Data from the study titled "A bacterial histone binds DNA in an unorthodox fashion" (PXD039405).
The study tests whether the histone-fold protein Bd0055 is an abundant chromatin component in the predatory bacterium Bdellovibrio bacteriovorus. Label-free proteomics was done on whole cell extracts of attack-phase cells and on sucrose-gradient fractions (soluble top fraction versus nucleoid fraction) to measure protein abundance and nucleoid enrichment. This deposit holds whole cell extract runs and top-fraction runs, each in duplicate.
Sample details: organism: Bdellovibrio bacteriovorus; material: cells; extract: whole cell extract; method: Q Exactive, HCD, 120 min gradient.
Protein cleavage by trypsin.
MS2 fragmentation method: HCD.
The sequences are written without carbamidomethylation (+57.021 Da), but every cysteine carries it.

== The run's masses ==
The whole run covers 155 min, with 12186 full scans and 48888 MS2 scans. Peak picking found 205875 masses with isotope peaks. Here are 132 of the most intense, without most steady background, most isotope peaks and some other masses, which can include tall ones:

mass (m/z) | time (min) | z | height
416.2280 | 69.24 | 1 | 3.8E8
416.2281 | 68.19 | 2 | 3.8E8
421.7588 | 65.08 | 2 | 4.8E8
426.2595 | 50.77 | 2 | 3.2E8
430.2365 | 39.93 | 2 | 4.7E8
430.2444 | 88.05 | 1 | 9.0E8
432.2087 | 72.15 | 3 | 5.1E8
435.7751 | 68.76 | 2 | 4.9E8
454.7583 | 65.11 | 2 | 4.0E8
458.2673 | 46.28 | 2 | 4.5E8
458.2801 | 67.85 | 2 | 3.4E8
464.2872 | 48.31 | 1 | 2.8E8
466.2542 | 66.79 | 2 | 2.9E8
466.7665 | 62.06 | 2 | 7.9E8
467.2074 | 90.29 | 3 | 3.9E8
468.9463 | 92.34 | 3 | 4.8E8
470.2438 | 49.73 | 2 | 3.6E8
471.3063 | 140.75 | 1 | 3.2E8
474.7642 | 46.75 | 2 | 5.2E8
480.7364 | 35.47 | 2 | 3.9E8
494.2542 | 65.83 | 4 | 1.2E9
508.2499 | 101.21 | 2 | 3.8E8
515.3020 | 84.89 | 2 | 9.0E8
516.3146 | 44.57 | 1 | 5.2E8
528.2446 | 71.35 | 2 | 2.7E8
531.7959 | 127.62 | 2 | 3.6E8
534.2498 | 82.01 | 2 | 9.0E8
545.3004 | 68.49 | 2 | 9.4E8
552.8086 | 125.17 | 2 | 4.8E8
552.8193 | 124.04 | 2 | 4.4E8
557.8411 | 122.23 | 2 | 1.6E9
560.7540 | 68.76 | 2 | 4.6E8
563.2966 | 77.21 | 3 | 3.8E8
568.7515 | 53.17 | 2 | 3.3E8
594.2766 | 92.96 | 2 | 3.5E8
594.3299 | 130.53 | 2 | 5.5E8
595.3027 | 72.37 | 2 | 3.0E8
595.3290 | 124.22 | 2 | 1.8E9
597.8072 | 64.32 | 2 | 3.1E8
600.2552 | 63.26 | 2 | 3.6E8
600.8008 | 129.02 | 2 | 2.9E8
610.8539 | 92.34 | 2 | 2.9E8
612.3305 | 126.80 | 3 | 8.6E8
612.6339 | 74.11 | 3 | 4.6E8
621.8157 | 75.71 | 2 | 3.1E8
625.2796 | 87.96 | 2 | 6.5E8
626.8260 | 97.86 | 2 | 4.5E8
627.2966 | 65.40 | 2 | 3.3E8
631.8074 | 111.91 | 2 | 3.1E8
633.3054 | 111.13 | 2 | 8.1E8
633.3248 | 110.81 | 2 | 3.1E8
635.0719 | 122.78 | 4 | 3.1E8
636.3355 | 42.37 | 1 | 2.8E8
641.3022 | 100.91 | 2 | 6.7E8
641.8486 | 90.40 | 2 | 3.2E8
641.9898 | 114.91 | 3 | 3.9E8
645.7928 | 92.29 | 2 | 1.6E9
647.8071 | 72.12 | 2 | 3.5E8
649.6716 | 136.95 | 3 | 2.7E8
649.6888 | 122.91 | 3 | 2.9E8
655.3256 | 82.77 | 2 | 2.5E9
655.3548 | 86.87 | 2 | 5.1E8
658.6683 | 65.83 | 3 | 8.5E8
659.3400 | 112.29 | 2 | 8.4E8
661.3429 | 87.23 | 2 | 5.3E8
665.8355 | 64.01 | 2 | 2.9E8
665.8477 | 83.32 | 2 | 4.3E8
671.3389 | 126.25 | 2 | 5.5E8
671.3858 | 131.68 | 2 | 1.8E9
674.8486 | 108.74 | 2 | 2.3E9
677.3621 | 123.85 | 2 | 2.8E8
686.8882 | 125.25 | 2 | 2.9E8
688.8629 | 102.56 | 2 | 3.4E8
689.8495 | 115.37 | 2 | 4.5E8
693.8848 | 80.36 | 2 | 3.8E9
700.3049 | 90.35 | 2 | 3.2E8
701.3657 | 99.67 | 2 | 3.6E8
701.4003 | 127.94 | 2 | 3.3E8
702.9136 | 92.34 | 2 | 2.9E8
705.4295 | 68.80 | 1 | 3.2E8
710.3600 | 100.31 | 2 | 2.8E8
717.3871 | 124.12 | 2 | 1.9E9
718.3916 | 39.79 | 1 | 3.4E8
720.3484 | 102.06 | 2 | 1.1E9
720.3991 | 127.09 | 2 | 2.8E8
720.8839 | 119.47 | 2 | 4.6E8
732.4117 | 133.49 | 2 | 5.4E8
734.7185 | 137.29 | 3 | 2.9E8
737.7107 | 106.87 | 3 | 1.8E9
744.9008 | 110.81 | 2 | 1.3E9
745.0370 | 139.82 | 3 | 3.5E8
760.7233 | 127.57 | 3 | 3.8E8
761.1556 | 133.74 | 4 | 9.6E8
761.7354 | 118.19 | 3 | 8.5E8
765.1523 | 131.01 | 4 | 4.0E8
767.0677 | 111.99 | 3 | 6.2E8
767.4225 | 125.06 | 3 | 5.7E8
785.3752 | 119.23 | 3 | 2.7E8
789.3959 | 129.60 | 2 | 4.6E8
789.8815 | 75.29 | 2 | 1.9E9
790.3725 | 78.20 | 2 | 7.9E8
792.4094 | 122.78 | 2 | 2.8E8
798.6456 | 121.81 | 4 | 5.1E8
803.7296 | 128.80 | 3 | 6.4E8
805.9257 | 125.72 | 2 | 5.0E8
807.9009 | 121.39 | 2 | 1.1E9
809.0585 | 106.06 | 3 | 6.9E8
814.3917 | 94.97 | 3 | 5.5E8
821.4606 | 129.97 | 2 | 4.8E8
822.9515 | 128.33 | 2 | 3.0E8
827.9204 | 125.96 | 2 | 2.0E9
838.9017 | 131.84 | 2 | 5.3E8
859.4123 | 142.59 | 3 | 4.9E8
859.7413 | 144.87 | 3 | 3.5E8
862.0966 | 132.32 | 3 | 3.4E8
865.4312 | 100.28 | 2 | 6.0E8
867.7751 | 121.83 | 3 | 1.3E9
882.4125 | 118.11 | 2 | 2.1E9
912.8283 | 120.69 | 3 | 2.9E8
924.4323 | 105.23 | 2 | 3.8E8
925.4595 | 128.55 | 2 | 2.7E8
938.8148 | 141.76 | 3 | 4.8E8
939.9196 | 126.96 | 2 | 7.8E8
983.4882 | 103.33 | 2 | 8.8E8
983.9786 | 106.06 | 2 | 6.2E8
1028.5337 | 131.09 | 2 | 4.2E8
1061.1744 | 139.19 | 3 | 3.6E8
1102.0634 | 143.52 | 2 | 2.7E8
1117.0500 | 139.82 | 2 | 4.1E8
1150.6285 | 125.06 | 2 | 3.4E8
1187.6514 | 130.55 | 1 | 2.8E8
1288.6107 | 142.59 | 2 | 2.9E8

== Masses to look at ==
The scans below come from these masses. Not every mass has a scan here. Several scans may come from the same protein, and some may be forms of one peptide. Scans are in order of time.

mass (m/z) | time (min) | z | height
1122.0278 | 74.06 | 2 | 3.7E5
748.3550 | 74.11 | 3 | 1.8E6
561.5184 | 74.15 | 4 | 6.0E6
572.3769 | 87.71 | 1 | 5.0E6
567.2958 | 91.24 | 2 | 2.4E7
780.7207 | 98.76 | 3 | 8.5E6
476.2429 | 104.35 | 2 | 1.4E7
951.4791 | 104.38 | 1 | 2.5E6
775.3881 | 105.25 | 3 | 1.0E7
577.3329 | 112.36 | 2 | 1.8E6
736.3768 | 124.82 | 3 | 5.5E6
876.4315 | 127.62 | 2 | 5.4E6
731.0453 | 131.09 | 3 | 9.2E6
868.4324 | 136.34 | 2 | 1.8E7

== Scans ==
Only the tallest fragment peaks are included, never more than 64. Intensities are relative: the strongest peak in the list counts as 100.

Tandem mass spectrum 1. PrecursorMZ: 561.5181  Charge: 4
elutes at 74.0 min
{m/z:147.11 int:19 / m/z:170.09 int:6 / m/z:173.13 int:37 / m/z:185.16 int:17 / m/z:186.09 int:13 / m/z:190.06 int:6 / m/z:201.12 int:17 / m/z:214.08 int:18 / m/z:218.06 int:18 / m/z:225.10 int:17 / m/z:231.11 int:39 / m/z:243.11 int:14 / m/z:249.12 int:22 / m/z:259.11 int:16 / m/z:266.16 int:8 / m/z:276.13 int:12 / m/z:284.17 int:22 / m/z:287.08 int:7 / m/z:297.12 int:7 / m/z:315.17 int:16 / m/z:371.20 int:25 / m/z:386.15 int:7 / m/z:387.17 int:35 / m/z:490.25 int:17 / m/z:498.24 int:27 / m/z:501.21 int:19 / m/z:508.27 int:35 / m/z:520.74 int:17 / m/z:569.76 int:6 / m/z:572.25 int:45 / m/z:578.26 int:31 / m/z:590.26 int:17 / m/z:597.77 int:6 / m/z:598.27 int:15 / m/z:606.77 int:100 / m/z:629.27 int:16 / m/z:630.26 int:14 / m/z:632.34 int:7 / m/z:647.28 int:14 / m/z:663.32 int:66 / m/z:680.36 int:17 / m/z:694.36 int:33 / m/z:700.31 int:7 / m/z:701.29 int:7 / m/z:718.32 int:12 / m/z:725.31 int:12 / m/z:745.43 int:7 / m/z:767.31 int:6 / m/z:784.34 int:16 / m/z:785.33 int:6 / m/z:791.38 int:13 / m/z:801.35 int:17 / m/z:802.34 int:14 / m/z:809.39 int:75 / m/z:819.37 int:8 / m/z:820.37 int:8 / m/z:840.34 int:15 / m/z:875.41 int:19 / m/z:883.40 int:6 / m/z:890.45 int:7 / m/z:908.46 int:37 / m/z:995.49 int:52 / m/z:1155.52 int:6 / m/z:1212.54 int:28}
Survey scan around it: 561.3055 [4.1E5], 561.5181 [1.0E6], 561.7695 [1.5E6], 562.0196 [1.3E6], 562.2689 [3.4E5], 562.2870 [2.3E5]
Proposed sequence: EFQNAGATVIGCSVDSVHSHK (prob. 0.99)
Source protein: Thioredoxin peroxidase (Bd3525, Q6MHL7)
Marked peaks:
147.11 y1
284.17 y2
371.20 y3
508.27 y4
170.09 y4+++
694.36 y6
809.39 y7
908.46 y8
995.49 y9
498.24 y9++
1155.52 y10
578.26 y10++
1212.54 y11
606.77 y11++
663.32 y12++
590.26 b5
647.28 b6
718.32 b7
819.37 b8
266.16 y2-H2O
490.25 y4-H2O
791.38 y7-H2O
890.45 y8-H2O
569.76 y10-NH3++
597.77 y11-H2O++
259.11 b2-H2O
387.17 b3-H2O
501.21 b4-H2O
572.25 b5-H2O
629.27 b6-H2O
630.26 b6-NH3
700.31 b7-H2O
701.29 b7-NH3
801.35 b8-H2O
802.34 b8-NH3
249.12 a2
173.13 int TV-CO
186.09 int NA
190.06 int GC-CO
201.12 int TV
218.06 int GC
225.10 int HS
243.11 int QN
276.13 int FQ
820.37 b8 isotope

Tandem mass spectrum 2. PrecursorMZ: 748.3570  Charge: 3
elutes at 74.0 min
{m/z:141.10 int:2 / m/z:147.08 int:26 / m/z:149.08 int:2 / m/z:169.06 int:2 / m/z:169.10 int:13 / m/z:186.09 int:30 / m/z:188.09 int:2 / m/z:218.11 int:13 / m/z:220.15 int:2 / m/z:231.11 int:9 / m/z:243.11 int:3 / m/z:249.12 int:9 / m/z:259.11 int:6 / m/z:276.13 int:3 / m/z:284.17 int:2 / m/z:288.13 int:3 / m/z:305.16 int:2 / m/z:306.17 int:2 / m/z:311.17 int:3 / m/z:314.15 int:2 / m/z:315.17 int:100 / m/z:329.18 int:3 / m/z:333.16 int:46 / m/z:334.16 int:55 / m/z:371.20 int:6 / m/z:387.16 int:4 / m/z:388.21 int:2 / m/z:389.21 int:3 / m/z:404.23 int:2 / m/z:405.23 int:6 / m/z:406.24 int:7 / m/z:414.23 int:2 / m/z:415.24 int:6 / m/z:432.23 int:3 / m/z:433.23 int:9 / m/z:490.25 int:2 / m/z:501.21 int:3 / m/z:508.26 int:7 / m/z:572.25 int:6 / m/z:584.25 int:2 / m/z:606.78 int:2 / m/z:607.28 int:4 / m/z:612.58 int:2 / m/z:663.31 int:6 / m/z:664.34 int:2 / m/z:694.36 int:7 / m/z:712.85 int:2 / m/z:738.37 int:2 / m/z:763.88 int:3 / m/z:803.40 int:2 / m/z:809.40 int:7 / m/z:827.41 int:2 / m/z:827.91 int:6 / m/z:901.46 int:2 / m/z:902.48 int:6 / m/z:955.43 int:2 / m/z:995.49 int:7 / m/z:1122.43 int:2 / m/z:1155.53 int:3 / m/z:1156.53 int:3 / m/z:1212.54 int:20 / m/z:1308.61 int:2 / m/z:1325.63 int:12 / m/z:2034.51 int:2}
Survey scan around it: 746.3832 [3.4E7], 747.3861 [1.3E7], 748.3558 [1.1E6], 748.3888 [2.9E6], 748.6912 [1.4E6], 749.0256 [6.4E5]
Same neutral mass as scan 1, at another charge and at about the same time. Recurring here: that scan's y4, y6, y7, y9, y10, y11, y11++ and y12++.
Proposed sequence: EFQNAGATVIGCSVDSVHSHK (prob. 0.99)
Source protein: Thioredoxin peroxidase (Bd3525, Q6MHL7)
Marked peaks:
284.17 y2
371.20 y3
508.26 y4
694.36 y6
809.40 y7
995.49 y9
1155.53 y10
1212.54 y11
606.78 y11++
1325.63 y12
663.31 y12++
712.85 y13++
827.41 y16++
490.25 y4-H2O
1308.61 y12-NH3
259.11 b2-H2O
387.16 b3-H2O
501.21 b4-H2O
572.25 b5-H2O
249.12 a2
243.11 int NAG
314.15 int QNA
329.18 int GATV
607.28 y11++ isotope
1156.53 y10 isotope

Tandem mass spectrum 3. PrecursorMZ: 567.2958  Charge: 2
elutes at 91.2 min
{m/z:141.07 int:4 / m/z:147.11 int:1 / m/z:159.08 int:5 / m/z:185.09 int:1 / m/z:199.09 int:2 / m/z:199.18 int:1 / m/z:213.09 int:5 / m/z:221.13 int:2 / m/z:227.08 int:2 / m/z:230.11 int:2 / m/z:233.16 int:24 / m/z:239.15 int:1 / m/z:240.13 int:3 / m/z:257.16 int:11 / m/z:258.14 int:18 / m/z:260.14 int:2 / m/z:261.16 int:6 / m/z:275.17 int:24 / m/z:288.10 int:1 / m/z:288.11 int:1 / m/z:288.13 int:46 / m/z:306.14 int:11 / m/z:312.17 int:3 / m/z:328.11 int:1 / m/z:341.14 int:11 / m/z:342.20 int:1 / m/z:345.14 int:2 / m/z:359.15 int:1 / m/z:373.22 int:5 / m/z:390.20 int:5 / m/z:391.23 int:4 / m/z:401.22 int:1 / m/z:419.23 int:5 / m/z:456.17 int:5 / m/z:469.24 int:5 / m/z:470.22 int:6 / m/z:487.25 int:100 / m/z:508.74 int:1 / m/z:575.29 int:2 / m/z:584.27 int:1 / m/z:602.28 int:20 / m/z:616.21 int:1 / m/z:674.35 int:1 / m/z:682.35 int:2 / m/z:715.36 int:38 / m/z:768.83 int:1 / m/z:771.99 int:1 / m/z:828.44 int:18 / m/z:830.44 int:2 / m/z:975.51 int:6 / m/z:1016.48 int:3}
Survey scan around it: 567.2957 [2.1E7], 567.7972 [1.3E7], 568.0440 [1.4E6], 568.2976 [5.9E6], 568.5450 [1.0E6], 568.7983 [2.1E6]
Proposed sequence: GTFIIDPDQK (prob. 0.99)
Source protein: Thioredoxin peroxidase (Bd3525, Q6MHL7)
Marked peaks:
147.11 y1
275.17 y2
390.20 y3
487.25 y4
602.28 y5
715.36 y6
828.44 y7
975.51 y8
159.08 b2
306.14 b3
419.23 b4
257.16 y2-H2O
258.14 y2-NH3
469.24 y4-H2O
470.22 y4-NH3
584.27 y5-H2O
141.07 b2-H2O
288.13 b3-H2O
401.22 b4-H2O
391.23 a4
185.09 int DP-CO
213.09 int DP
233.16 int FI-CO
261.16 int FI
328.11 int DPD
341.14 int PDQ
342.20 int IID
456.17 int DPDQ

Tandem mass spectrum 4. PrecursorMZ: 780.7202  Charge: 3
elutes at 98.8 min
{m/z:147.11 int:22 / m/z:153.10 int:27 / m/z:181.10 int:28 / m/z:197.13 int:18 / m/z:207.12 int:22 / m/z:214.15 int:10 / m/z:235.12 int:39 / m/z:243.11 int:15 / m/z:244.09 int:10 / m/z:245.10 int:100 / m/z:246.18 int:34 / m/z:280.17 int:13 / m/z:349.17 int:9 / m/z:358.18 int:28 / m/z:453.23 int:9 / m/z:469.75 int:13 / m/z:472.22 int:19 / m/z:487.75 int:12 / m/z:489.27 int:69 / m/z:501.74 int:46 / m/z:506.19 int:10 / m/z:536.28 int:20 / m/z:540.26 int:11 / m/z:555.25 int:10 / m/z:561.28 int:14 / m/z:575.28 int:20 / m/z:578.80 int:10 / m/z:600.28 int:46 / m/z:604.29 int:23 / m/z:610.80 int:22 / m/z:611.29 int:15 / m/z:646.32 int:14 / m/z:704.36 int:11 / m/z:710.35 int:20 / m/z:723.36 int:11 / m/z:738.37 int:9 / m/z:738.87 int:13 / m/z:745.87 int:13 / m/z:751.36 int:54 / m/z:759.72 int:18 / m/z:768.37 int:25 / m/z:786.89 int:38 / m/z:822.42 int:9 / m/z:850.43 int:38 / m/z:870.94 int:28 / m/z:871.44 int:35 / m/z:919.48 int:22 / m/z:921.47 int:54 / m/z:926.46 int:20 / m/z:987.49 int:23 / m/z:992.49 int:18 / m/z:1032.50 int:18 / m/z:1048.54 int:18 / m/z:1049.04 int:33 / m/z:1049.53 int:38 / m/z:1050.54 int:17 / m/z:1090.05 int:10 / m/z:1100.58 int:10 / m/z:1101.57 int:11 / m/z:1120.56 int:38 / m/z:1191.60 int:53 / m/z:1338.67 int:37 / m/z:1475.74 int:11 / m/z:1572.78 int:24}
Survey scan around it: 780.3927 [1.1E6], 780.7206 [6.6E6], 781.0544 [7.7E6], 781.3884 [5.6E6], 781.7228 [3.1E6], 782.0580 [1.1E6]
Proposed sequence: PM[Oxidation]INQPAPHFAAQAVFDGGEVK (prob. 0.99)
Source protein: Thioredoxin peroxidase (Bd3525, Q6MHL7)
Marked peaks:
147.11 y1
246.18 y2
489.27 y5
604.29 y6
751.36 y7
850.43 y8
921.47 y9
1049.53 y10
1120.56 y11
1191.60 y12
1338.67 y13
1475.74 y14
738.37 y14++
1572.78 y15
786.89 y15++
822.42 y16++
870.94 y17++
1048.54 y20++
245.10 b2
358.18 b3
472.22 b4
600.28 b5
768.37 b7
501.74 b9++
575.28 b10++
610.80 b11++
646.32 b12++
710.35 b13++
745.87 b14++
1032.50 y10-NH3
181.10 b2-CH4SO
536.28 b5-CH4SO
207.12 int PH-CO
235.12 int PH
243.11 int NQ
244.09 int GGE
453.23 int APHF
738.87 y14++ isotope
871.44 y17++ isotope
1049.04 y20++ isotope

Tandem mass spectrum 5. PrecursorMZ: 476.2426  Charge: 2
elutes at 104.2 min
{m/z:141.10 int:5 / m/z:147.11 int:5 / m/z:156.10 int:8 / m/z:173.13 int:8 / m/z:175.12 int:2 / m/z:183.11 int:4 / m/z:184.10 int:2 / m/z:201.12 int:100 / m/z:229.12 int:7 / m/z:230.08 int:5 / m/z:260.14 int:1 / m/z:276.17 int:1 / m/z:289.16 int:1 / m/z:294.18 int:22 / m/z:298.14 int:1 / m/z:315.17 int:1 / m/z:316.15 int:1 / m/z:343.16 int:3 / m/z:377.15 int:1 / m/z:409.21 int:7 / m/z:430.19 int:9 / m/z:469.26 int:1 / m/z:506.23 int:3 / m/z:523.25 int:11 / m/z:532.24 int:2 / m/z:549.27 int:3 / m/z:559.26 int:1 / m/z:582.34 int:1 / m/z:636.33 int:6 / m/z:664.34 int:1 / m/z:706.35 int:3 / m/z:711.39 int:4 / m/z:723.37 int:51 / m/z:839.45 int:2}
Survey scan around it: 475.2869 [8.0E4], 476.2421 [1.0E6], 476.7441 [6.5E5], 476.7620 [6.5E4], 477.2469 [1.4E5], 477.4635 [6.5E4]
Proposed sequence: DISLNDFK (prob. 0.99)
Source protein: Thioredoxin peroxidase (Bd3525, Q6MHL7)
Marked peaks:
147.11 y1
294.18 y2
409.21 y3
523.25 y4
636.33 y5
723.37 y6
229.12 b2
316.15 b3
276.17 y2-H2O
506.23 y4-NH3
298.14 b3-H2O
201.12 a2
230.08 int ND
315.17 int SLN
343.16 int LND
377.15 int NDF
430.19 int SLND
Probable co-eluting peptide: IQELFFR/2 at m/z 476.77, with y1 175.12, y3 469.26, y4 582.34, y5 711.39, y6 839.45

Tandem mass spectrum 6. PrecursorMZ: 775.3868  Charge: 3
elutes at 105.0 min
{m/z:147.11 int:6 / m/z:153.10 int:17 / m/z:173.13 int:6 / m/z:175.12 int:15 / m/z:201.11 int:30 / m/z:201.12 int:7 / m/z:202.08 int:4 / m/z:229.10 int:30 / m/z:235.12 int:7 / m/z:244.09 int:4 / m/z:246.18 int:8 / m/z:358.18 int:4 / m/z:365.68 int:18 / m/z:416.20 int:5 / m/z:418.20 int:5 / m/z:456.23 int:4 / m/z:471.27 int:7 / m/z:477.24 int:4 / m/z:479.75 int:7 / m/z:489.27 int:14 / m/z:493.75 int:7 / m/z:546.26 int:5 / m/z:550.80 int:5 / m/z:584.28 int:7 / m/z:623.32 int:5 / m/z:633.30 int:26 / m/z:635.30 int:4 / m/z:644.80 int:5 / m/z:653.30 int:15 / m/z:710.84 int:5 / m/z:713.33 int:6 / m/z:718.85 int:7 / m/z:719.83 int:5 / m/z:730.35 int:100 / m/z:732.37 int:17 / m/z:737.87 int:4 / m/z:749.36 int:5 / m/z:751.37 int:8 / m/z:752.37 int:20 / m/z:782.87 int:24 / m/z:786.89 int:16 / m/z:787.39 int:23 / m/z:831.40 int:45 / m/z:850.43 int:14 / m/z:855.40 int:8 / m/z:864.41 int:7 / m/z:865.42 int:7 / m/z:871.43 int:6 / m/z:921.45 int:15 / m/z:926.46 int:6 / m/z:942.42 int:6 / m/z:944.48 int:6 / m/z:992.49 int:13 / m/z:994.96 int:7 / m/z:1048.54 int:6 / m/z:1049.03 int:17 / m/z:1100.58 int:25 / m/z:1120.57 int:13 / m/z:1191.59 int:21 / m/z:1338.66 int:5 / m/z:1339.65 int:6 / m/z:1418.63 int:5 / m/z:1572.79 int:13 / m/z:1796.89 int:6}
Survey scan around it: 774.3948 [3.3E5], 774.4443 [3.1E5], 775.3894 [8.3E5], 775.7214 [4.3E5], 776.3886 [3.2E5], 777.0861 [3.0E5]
Compared with scan 4, this peptide measures about 16.00 Da lighter. Recurring here: that scan's y8, y9, y11, y12, y13, y15, y15++ and y20++. Moved by the same mass, divided by the ion's charge: that scan's b2 to 229.10, b4 to 456.23, b5 to 584.28, b7 to 752.37, b9++ to 493.75.
Proposed sequence: PMINQPAPHFAAQAVFDGGEVK (prob. 0.99)
Source protein: Thioredoxin peroxidase (Bd3525, Q6MHL7)
Marked peaks:
147.11 y1
246.18 y2
489.27 y5
751.37 y7
850.43 y8
921.45 y9
1120.57 y11
1191.59 y12
1338.66 y13
1572.79 y15
786.89 y15++
1048.54 y20++
229.10 b2
456.23 b4
584.28 b5
752.37 b7
493.75 b9++
737.87 b14++
787.39 b15++
926.46 y18-NH3++
201.11 a2
244.09 int GGE

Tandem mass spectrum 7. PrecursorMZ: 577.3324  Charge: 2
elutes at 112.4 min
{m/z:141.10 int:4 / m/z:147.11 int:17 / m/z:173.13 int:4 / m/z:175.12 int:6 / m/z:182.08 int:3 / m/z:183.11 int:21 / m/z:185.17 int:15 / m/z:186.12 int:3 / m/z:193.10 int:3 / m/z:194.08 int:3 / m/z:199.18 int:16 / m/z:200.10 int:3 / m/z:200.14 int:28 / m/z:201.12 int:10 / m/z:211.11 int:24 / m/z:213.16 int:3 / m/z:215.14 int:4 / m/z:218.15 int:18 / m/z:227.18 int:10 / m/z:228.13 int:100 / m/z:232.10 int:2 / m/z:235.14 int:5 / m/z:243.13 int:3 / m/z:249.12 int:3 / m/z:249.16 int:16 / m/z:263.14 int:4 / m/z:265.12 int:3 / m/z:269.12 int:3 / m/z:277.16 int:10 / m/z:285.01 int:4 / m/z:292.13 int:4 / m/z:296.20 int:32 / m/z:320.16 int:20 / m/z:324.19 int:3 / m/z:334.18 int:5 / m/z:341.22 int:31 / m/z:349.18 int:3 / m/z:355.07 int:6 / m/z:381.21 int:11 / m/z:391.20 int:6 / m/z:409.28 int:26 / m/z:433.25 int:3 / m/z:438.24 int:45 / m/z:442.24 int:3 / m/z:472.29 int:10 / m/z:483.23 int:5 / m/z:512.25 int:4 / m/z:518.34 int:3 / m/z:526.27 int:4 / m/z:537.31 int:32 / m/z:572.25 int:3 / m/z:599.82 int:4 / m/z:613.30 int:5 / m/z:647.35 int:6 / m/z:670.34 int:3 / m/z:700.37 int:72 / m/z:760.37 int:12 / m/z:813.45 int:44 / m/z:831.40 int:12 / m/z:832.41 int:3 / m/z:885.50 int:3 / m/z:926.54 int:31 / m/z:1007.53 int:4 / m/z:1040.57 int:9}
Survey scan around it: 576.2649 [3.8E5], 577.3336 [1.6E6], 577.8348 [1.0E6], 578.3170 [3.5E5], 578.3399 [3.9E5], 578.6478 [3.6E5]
Proposed sequence: LNLLYVGYAK (prob. 0.99)
Source protein: Sco1/SenC family protein (Bd3223, Q6MID8)
Marked peaks:
147.11 y1
218.15 y2
381.21 y3
438.24 y4
537.31 y5
700.37 y6
813.45 y7
926.54 y8
1040.57 y9
228.13 b2
341.22 b3
201.12 y2-NH3
211.11 b2-NH3
324.19 b3-NH3
200.14 a2
199.18 int LL-CO
227.18 int LL
235.14 int YV-CO
249.16 int LY-CO
263.14 int YV
277.16 int LY
292.13 int GYA
320.16 int YVG
391.20 int VGYA
433.25 int LYVG

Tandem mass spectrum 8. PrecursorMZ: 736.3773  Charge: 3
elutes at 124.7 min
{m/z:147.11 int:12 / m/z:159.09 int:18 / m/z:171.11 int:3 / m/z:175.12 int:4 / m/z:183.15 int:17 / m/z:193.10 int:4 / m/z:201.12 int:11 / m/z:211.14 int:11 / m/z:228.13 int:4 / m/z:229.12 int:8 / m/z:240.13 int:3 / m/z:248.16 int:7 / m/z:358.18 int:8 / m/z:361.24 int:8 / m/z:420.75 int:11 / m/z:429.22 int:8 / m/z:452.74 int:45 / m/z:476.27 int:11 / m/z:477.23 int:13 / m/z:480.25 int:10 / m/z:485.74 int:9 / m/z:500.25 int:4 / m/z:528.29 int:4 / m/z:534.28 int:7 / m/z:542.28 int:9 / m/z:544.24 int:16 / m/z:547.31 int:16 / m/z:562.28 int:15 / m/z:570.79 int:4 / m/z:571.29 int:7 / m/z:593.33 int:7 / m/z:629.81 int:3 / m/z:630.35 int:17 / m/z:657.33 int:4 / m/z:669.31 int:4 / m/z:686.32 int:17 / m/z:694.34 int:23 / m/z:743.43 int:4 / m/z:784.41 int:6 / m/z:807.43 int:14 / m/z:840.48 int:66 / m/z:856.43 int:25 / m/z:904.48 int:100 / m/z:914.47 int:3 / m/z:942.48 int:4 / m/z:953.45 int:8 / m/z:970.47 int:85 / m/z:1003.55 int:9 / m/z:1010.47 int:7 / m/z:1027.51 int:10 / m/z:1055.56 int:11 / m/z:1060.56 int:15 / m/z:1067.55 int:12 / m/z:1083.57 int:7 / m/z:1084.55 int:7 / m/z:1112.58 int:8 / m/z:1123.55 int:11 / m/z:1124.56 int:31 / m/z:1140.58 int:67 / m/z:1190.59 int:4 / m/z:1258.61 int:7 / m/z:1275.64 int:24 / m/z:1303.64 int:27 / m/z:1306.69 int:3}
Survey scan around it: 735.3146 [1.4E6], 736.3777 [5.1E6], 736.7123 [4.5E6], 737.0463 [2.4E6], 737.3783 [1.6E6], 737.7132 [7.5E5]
Proposed sequence: WLRDDLGNLGYPLM[Oxidation]ADLTK (prob. 0.99)
Source protein: Thioredoxin peroxidase (Bd3525, Q6MHL7)
Marked peaks:
147.11 y1
248.16 y2
361.24 y3
476.27 y4
547.31 y5
694.34 y6
807.43 y7
904.48 y8
452.74 y8++
1067.55 y9
534.28 y9++
1124.56 y10
571.29 b4
686.32 b5
856.43 b7
970.47 b8
485.74 b8++
1083.57 b9
542.28 b9++
1140.58 b10
570.79 b10++
1303.64 b11
630.35 y6-CH4SO
743.43 y7-CH4SO
840.48 y8-CH4SO
420.75 y8-CH4SO++
1003.55 y9-CH4SO
1060.56 y10-CH4SO
669.31 b5-NH3
953.45 b8-NH3
477.23 b8-NH3++
1123.55 b10-NH3
562.28 b10-NH3++
942.48 a8
1055.56 a9
1112.58 a10
1275.64 a11
171.11 int LG
183.15 int PL-CO
201.12 int DL-CO
211.14 int PL
228.13 int NL
229.12 int DL
358.18 int PLM[Oxidation]
429.22 int PLM[Oxidation]A
500.25 int LRDD
544.24 int PLM[Oxidation]AD
657.33 int PLM[Oxidation]ADL
159.09 imm. W

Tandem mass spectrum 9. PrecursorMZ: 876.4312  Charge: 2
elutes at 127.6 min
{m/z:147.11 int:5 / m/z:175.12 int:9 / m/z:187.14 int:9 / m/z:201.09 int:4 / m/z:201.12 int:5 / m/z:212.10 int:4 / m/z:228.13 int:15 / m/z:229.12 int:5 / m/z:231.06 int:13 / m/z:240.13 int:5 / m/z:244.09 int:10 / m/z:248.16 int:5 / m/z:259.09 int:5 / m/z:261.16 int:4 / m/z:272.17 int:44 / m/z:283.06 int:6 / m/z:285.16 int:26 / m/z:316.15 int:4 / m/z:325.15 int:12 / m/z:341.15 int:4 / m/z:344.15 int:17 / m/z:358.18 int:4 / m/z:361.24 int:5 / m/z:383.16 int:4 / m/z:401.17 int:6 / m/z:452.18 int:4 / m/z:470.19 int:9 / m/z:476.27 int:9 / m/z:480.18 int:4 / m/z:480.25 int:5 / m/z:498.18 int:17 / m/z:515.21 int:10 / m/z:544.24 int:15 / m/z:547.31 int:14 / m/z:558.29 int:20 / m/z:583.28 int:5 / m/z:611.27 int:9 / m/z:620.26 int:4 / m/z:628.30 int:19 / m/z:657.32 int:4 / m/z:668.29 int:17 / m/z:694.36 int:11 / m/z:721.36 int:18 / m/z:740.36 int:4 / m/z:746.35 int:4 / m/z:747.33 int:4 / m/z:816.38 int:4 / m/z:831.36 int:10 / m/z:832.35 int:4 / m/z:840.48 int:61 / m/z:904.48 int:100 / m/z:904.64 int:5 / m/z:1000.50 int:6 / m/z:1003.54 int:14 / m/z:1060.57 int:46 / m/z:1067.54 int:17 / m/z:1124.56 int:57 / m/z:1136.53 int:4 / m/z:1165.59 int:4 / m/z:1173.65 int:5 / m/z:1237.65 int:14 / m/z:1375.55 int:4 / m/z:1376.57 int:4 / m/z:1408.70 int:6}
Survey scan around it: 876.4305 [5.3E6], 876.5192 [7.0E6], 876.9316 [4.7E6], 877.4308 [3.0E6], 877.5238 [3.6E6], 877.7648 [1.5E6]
Relative to scan 8, the neutral mass is about 455.26 Da lighter. Shared peaks include that scan's y1, y2, y3, y4, y5, y8, y9 and y10. Moved by the same mass: scan 8's b5 to 231.06 (b2 here), b7 to 401.17 (b4 here), b8 to 515.21 (b5 here), b9 to 628.30 (b6 here).
Proposed sequence: DDLGNLGYPLM[Oxidation]ADLTK (prob. 0.99)
Source protein: Thioredoxin peroxidase (Bd3525, Q6MHL7)
Marked peaks:
147.11 y1
248.16 y2
361.24 y3
476.27 y4
547.31 y5
904.48 y8
1067.54 y9
1124.56 y10
1237.65 y11
1408.70 y13
231.06 b2
344.15 b3
401.17 b4
515.21 b5
628.30 b6
840.48 y8-CH4SO
1003.54 y9-CH4SO
1060.57 y10-CH4SO
1173.65 y11-CH4SO
383.16 b4-H2O
498.18 b5-NH3
611.27 b6-NH3
668.29 b7-NH3
831.36 b8-NH3
316.15 a3
201.12 int DL-CO
228.13 int NL
229.12 int DL
285.16 int LGN
358.18 int PLM[Oxidation]
544.24 int PLM[Oxidation]AD

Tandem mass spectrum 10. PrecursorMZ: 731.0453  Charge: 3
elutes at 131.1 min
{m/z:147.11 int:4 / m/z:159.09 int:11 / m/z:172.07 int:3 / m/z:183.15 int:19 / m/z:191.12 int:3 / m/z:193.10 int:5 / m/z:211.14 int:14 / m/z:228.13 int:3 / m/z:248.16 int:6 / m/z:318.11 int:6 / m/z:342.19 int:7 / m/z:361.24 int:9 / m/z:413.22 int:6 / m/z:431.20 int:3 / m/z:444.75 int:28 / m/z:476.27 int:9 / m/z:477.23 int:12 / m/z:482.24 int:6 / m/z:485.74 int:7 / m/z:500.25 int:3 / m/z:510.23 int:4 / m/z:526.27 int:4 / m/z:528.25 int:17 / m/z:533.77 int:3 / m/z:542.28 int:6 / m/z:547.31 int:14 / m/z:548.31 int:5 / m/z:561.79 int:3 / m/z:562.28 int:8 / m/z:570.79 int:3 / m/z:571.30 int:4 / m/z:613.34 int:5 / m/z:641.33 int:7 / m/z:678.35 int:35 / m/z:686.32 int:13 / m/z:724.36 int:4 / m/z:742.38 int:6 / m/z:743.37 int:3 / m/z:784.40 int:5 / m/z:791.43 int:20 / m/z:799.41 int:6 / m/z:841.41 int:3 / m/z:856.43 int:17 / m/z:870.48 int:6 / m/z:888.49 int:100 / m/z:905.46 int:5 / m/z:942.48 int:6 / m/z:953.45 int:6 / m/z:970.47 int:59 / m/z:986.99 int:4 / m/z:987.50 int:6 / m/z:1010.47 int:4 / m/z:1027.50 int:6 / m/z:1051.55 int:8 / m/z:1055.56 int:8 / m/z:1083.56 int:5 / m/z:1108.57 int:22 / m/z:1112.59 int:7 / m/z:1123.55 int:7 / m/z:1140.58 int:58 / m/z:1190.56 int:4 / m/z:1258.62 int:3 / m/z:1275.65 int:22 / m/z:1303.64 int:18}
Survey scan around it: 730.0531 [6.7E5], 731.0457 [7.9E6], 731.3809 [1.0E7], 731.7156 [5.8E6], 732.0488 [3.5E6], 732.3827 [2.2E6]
Against scan 8, this peptide measures about 16.00 Da lighter. Shared peaks include that scan's b10, b10++, b11, y1, y2, y3, y4 and y5. Moved by the same mass, divided by the ion's charge: scan 8's y6 to 678.35, y7 to 791.43, y8 to 888.49, y8++ to 444.75, y9 to 1051.55.
Proposed sequence: WLRDDLGNLGYPLMADLTK (prob. 0.99)
Source protein: Thioredoxin peroxidase (Bd3525, Q6MHL7)
Marked peaks:
147.11 y1
248.16 y2
361.24 y3
476.27 y4
547.31 y5
678.35 y6
791.43 y7
888.49 y8
444.75 y8++
1051.55 y9
526.27 y9++
1108.57 y10
571.30 b4
686.32 b5
799.41 b6
856.43 b7
970.47 b8
485.74 b8++
1083.56 b9
542.28 b9++
1140.58 b10
570.79 b10++
1303.64 b11
870.48 y8-H2O
953.45 b8-NH3
477.23 b8-NH3++
533.77 b9-NH3++
1123.55 b10-NH3
561.79 b10-H2O++
562.28 b10-NH3++
942.48 a8
1055.56 a9
1112.59 a10
1275.65 a11
172.07 int GN
183.15 int PL-CO
211.14 int PL
228.13 int NL
318.11 int MAD
342.19 int PLM
413.22 int PLMA
431.20 int LMAD
500.25 int LRDD
528.25 int PLMAD
641.33 int PLMADL
159.09 imm. W

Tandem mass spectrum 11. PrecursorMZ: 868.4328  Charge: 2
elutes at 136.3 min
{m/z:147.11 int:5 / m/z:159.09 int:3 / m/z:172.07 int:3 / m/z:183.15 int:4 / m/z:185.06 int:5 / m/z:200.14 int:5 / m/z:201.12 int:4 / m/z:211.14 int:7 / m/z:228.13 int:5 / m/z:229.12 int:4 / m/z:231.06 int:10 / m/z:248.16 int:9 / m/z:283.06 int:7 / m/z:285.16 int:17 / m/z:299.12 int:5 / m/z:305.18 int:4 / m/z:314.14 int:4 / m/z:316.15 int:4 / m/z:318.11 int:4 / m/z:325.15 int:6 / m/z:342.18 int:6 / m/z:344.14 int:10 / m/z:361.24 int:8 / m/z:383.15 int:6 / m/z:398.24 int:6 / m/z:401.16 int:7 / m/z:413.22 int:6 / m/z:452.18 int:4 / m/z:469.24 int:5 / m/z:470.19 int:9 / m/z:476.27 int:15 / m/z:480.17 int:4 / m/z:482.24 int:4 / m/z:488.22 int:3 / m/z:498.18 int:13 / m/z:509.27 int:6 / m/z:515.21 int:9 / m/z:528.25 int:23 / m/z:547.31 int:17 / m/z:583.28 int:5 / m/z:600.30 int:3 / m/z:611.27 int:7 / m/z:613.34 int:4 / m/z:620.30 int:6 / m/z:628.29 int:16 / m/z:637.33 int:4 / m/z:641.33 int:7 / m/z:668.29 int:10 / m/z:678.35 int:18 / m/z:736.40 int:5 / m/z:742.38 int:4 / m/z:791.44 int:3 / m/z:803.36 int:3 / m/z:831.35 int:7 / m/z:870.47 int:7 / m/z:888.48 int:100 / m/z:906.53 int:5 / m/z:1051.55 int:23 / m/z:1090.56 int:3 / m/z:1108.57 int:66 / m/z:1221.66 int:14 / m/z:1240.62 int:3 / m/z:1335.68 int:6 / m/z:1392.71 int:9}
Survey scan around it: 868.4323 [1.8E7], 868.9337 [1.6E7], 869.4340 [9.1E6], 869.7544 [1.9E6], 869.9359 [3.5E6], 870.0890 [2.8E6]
Relative to scan 9, the neutral mass is about 16.00 Da lighter. The peaks in common include scan 9's b4, b5, b6, y1, y2, y3, y4 and y5. Shifted by that mass: that scan's y8 to 888.48, y9 to 1051.55, y10 to 1108.57, y11 to 1221.66, y13 to 1392.71.
Proposed sequence: DDLGNLGYPLMADLTK (prob. 0.99)
Source protein: Thioredoxin peroxidase (Bd3525, Q6MHL7)
Marked peaks:
147.11 y1
248.16 y2
361.24 y3
476.27 y4
547.31 y5
678.35 y6
791.44 y7
888.48 y8
1051.55 y9
1108.57 y10
1221.66 y11
1335.68 y12
1392.71 y13
231.06 b2
344.14 b3
401.16 b4
515.21 b5
628.29 b6
870.47 y8-H2O
1090.56 y10-H2O
383.15 b4-H2O
498.18 b5-NH3
611.27 b6-NH3
668.29 b7-NH3
831.35 b8-NH3
316.15 a3
172.07 int GN
183.15 int PL-CO
200.14 int NL-CO
201.12 int DL-CO
211.14 int PL
228.13 int NL
229.12 int DL
285.16 int LGN
318.11 int MAD
342.18 int PLM
398.24 int LGNL
413.22 int PLMA
528.25 int PLMAD
641.33 int PLMADL

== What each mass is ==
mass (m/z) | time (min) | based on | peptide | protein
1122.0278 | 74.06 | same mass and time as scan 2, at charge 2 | EFQNAGATVIGCSVDSVHSHK | Thioredoxin peroxidase (Q6MHL7)
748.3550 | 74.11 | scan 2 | EFQNAGATVIGCSVDSVHSHK | Thioredoxin peroxidase (Q6MHL7)
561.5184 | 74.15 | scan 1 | EFQNAGATVIGCSVDSVHSHK | Thioredoxin peroxidase (Q6MHL7)
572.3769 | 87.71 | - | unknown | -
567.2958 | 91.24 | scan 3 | GTFIIDPDQK | Thioredoxin peroxidase (Q6MHL7)
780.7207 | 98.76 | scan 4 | PM[Oxidation]INQPAPHFAAQAVFDGGEVK | Thioredoxin peroxidase (Q6MHL7)
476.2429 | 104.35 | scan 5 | DISLNDFK | Thioredoxin peroxidase (Q6MHL7)
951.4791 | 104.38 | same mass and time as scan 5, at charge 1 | DISLNDFK | Thioredoxin peroxidase (Q6MHL7)
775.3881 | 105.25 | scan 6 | PMINQPAPHFAAQAVFDGGEVK | Thioredoxin peroxidase (Q6MHL7)
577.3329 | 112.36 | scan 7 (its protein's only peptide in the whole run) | LNLLYVGYAK | Sco1/SenC family protein (Q6MID8) (rests on one peptide)
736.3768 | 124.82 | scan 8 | WLRDDLGNLGYPLM[Oxidation]ADLTK | Thioredoxin peroxidase (Q6MHL7)
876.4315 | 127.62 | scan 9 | DDLGNLGYPLM[Oxidation]ADLTK | Thioredoxin peroxidase (Q6MHL7)
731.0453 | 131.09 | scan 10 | WLRDDLGNLGYPLMADLTK | Thioredoxin peroxidase (Q6MHL7)
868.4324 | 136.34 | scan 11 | DDLGNLGYPLMADLTK | Thioredoxin peroxidase (Q6MHL7)

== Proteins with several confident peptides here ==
- Scans 1, 2, 3, 4, 5, 6, 8, 9, 10 and 11: 6 peptides of Thioredoxin peroxidase (Bd3525, Q6MHL7). These scans cover residues 2-31, 61-81, 83-101 and 120-129 of its 175 residues.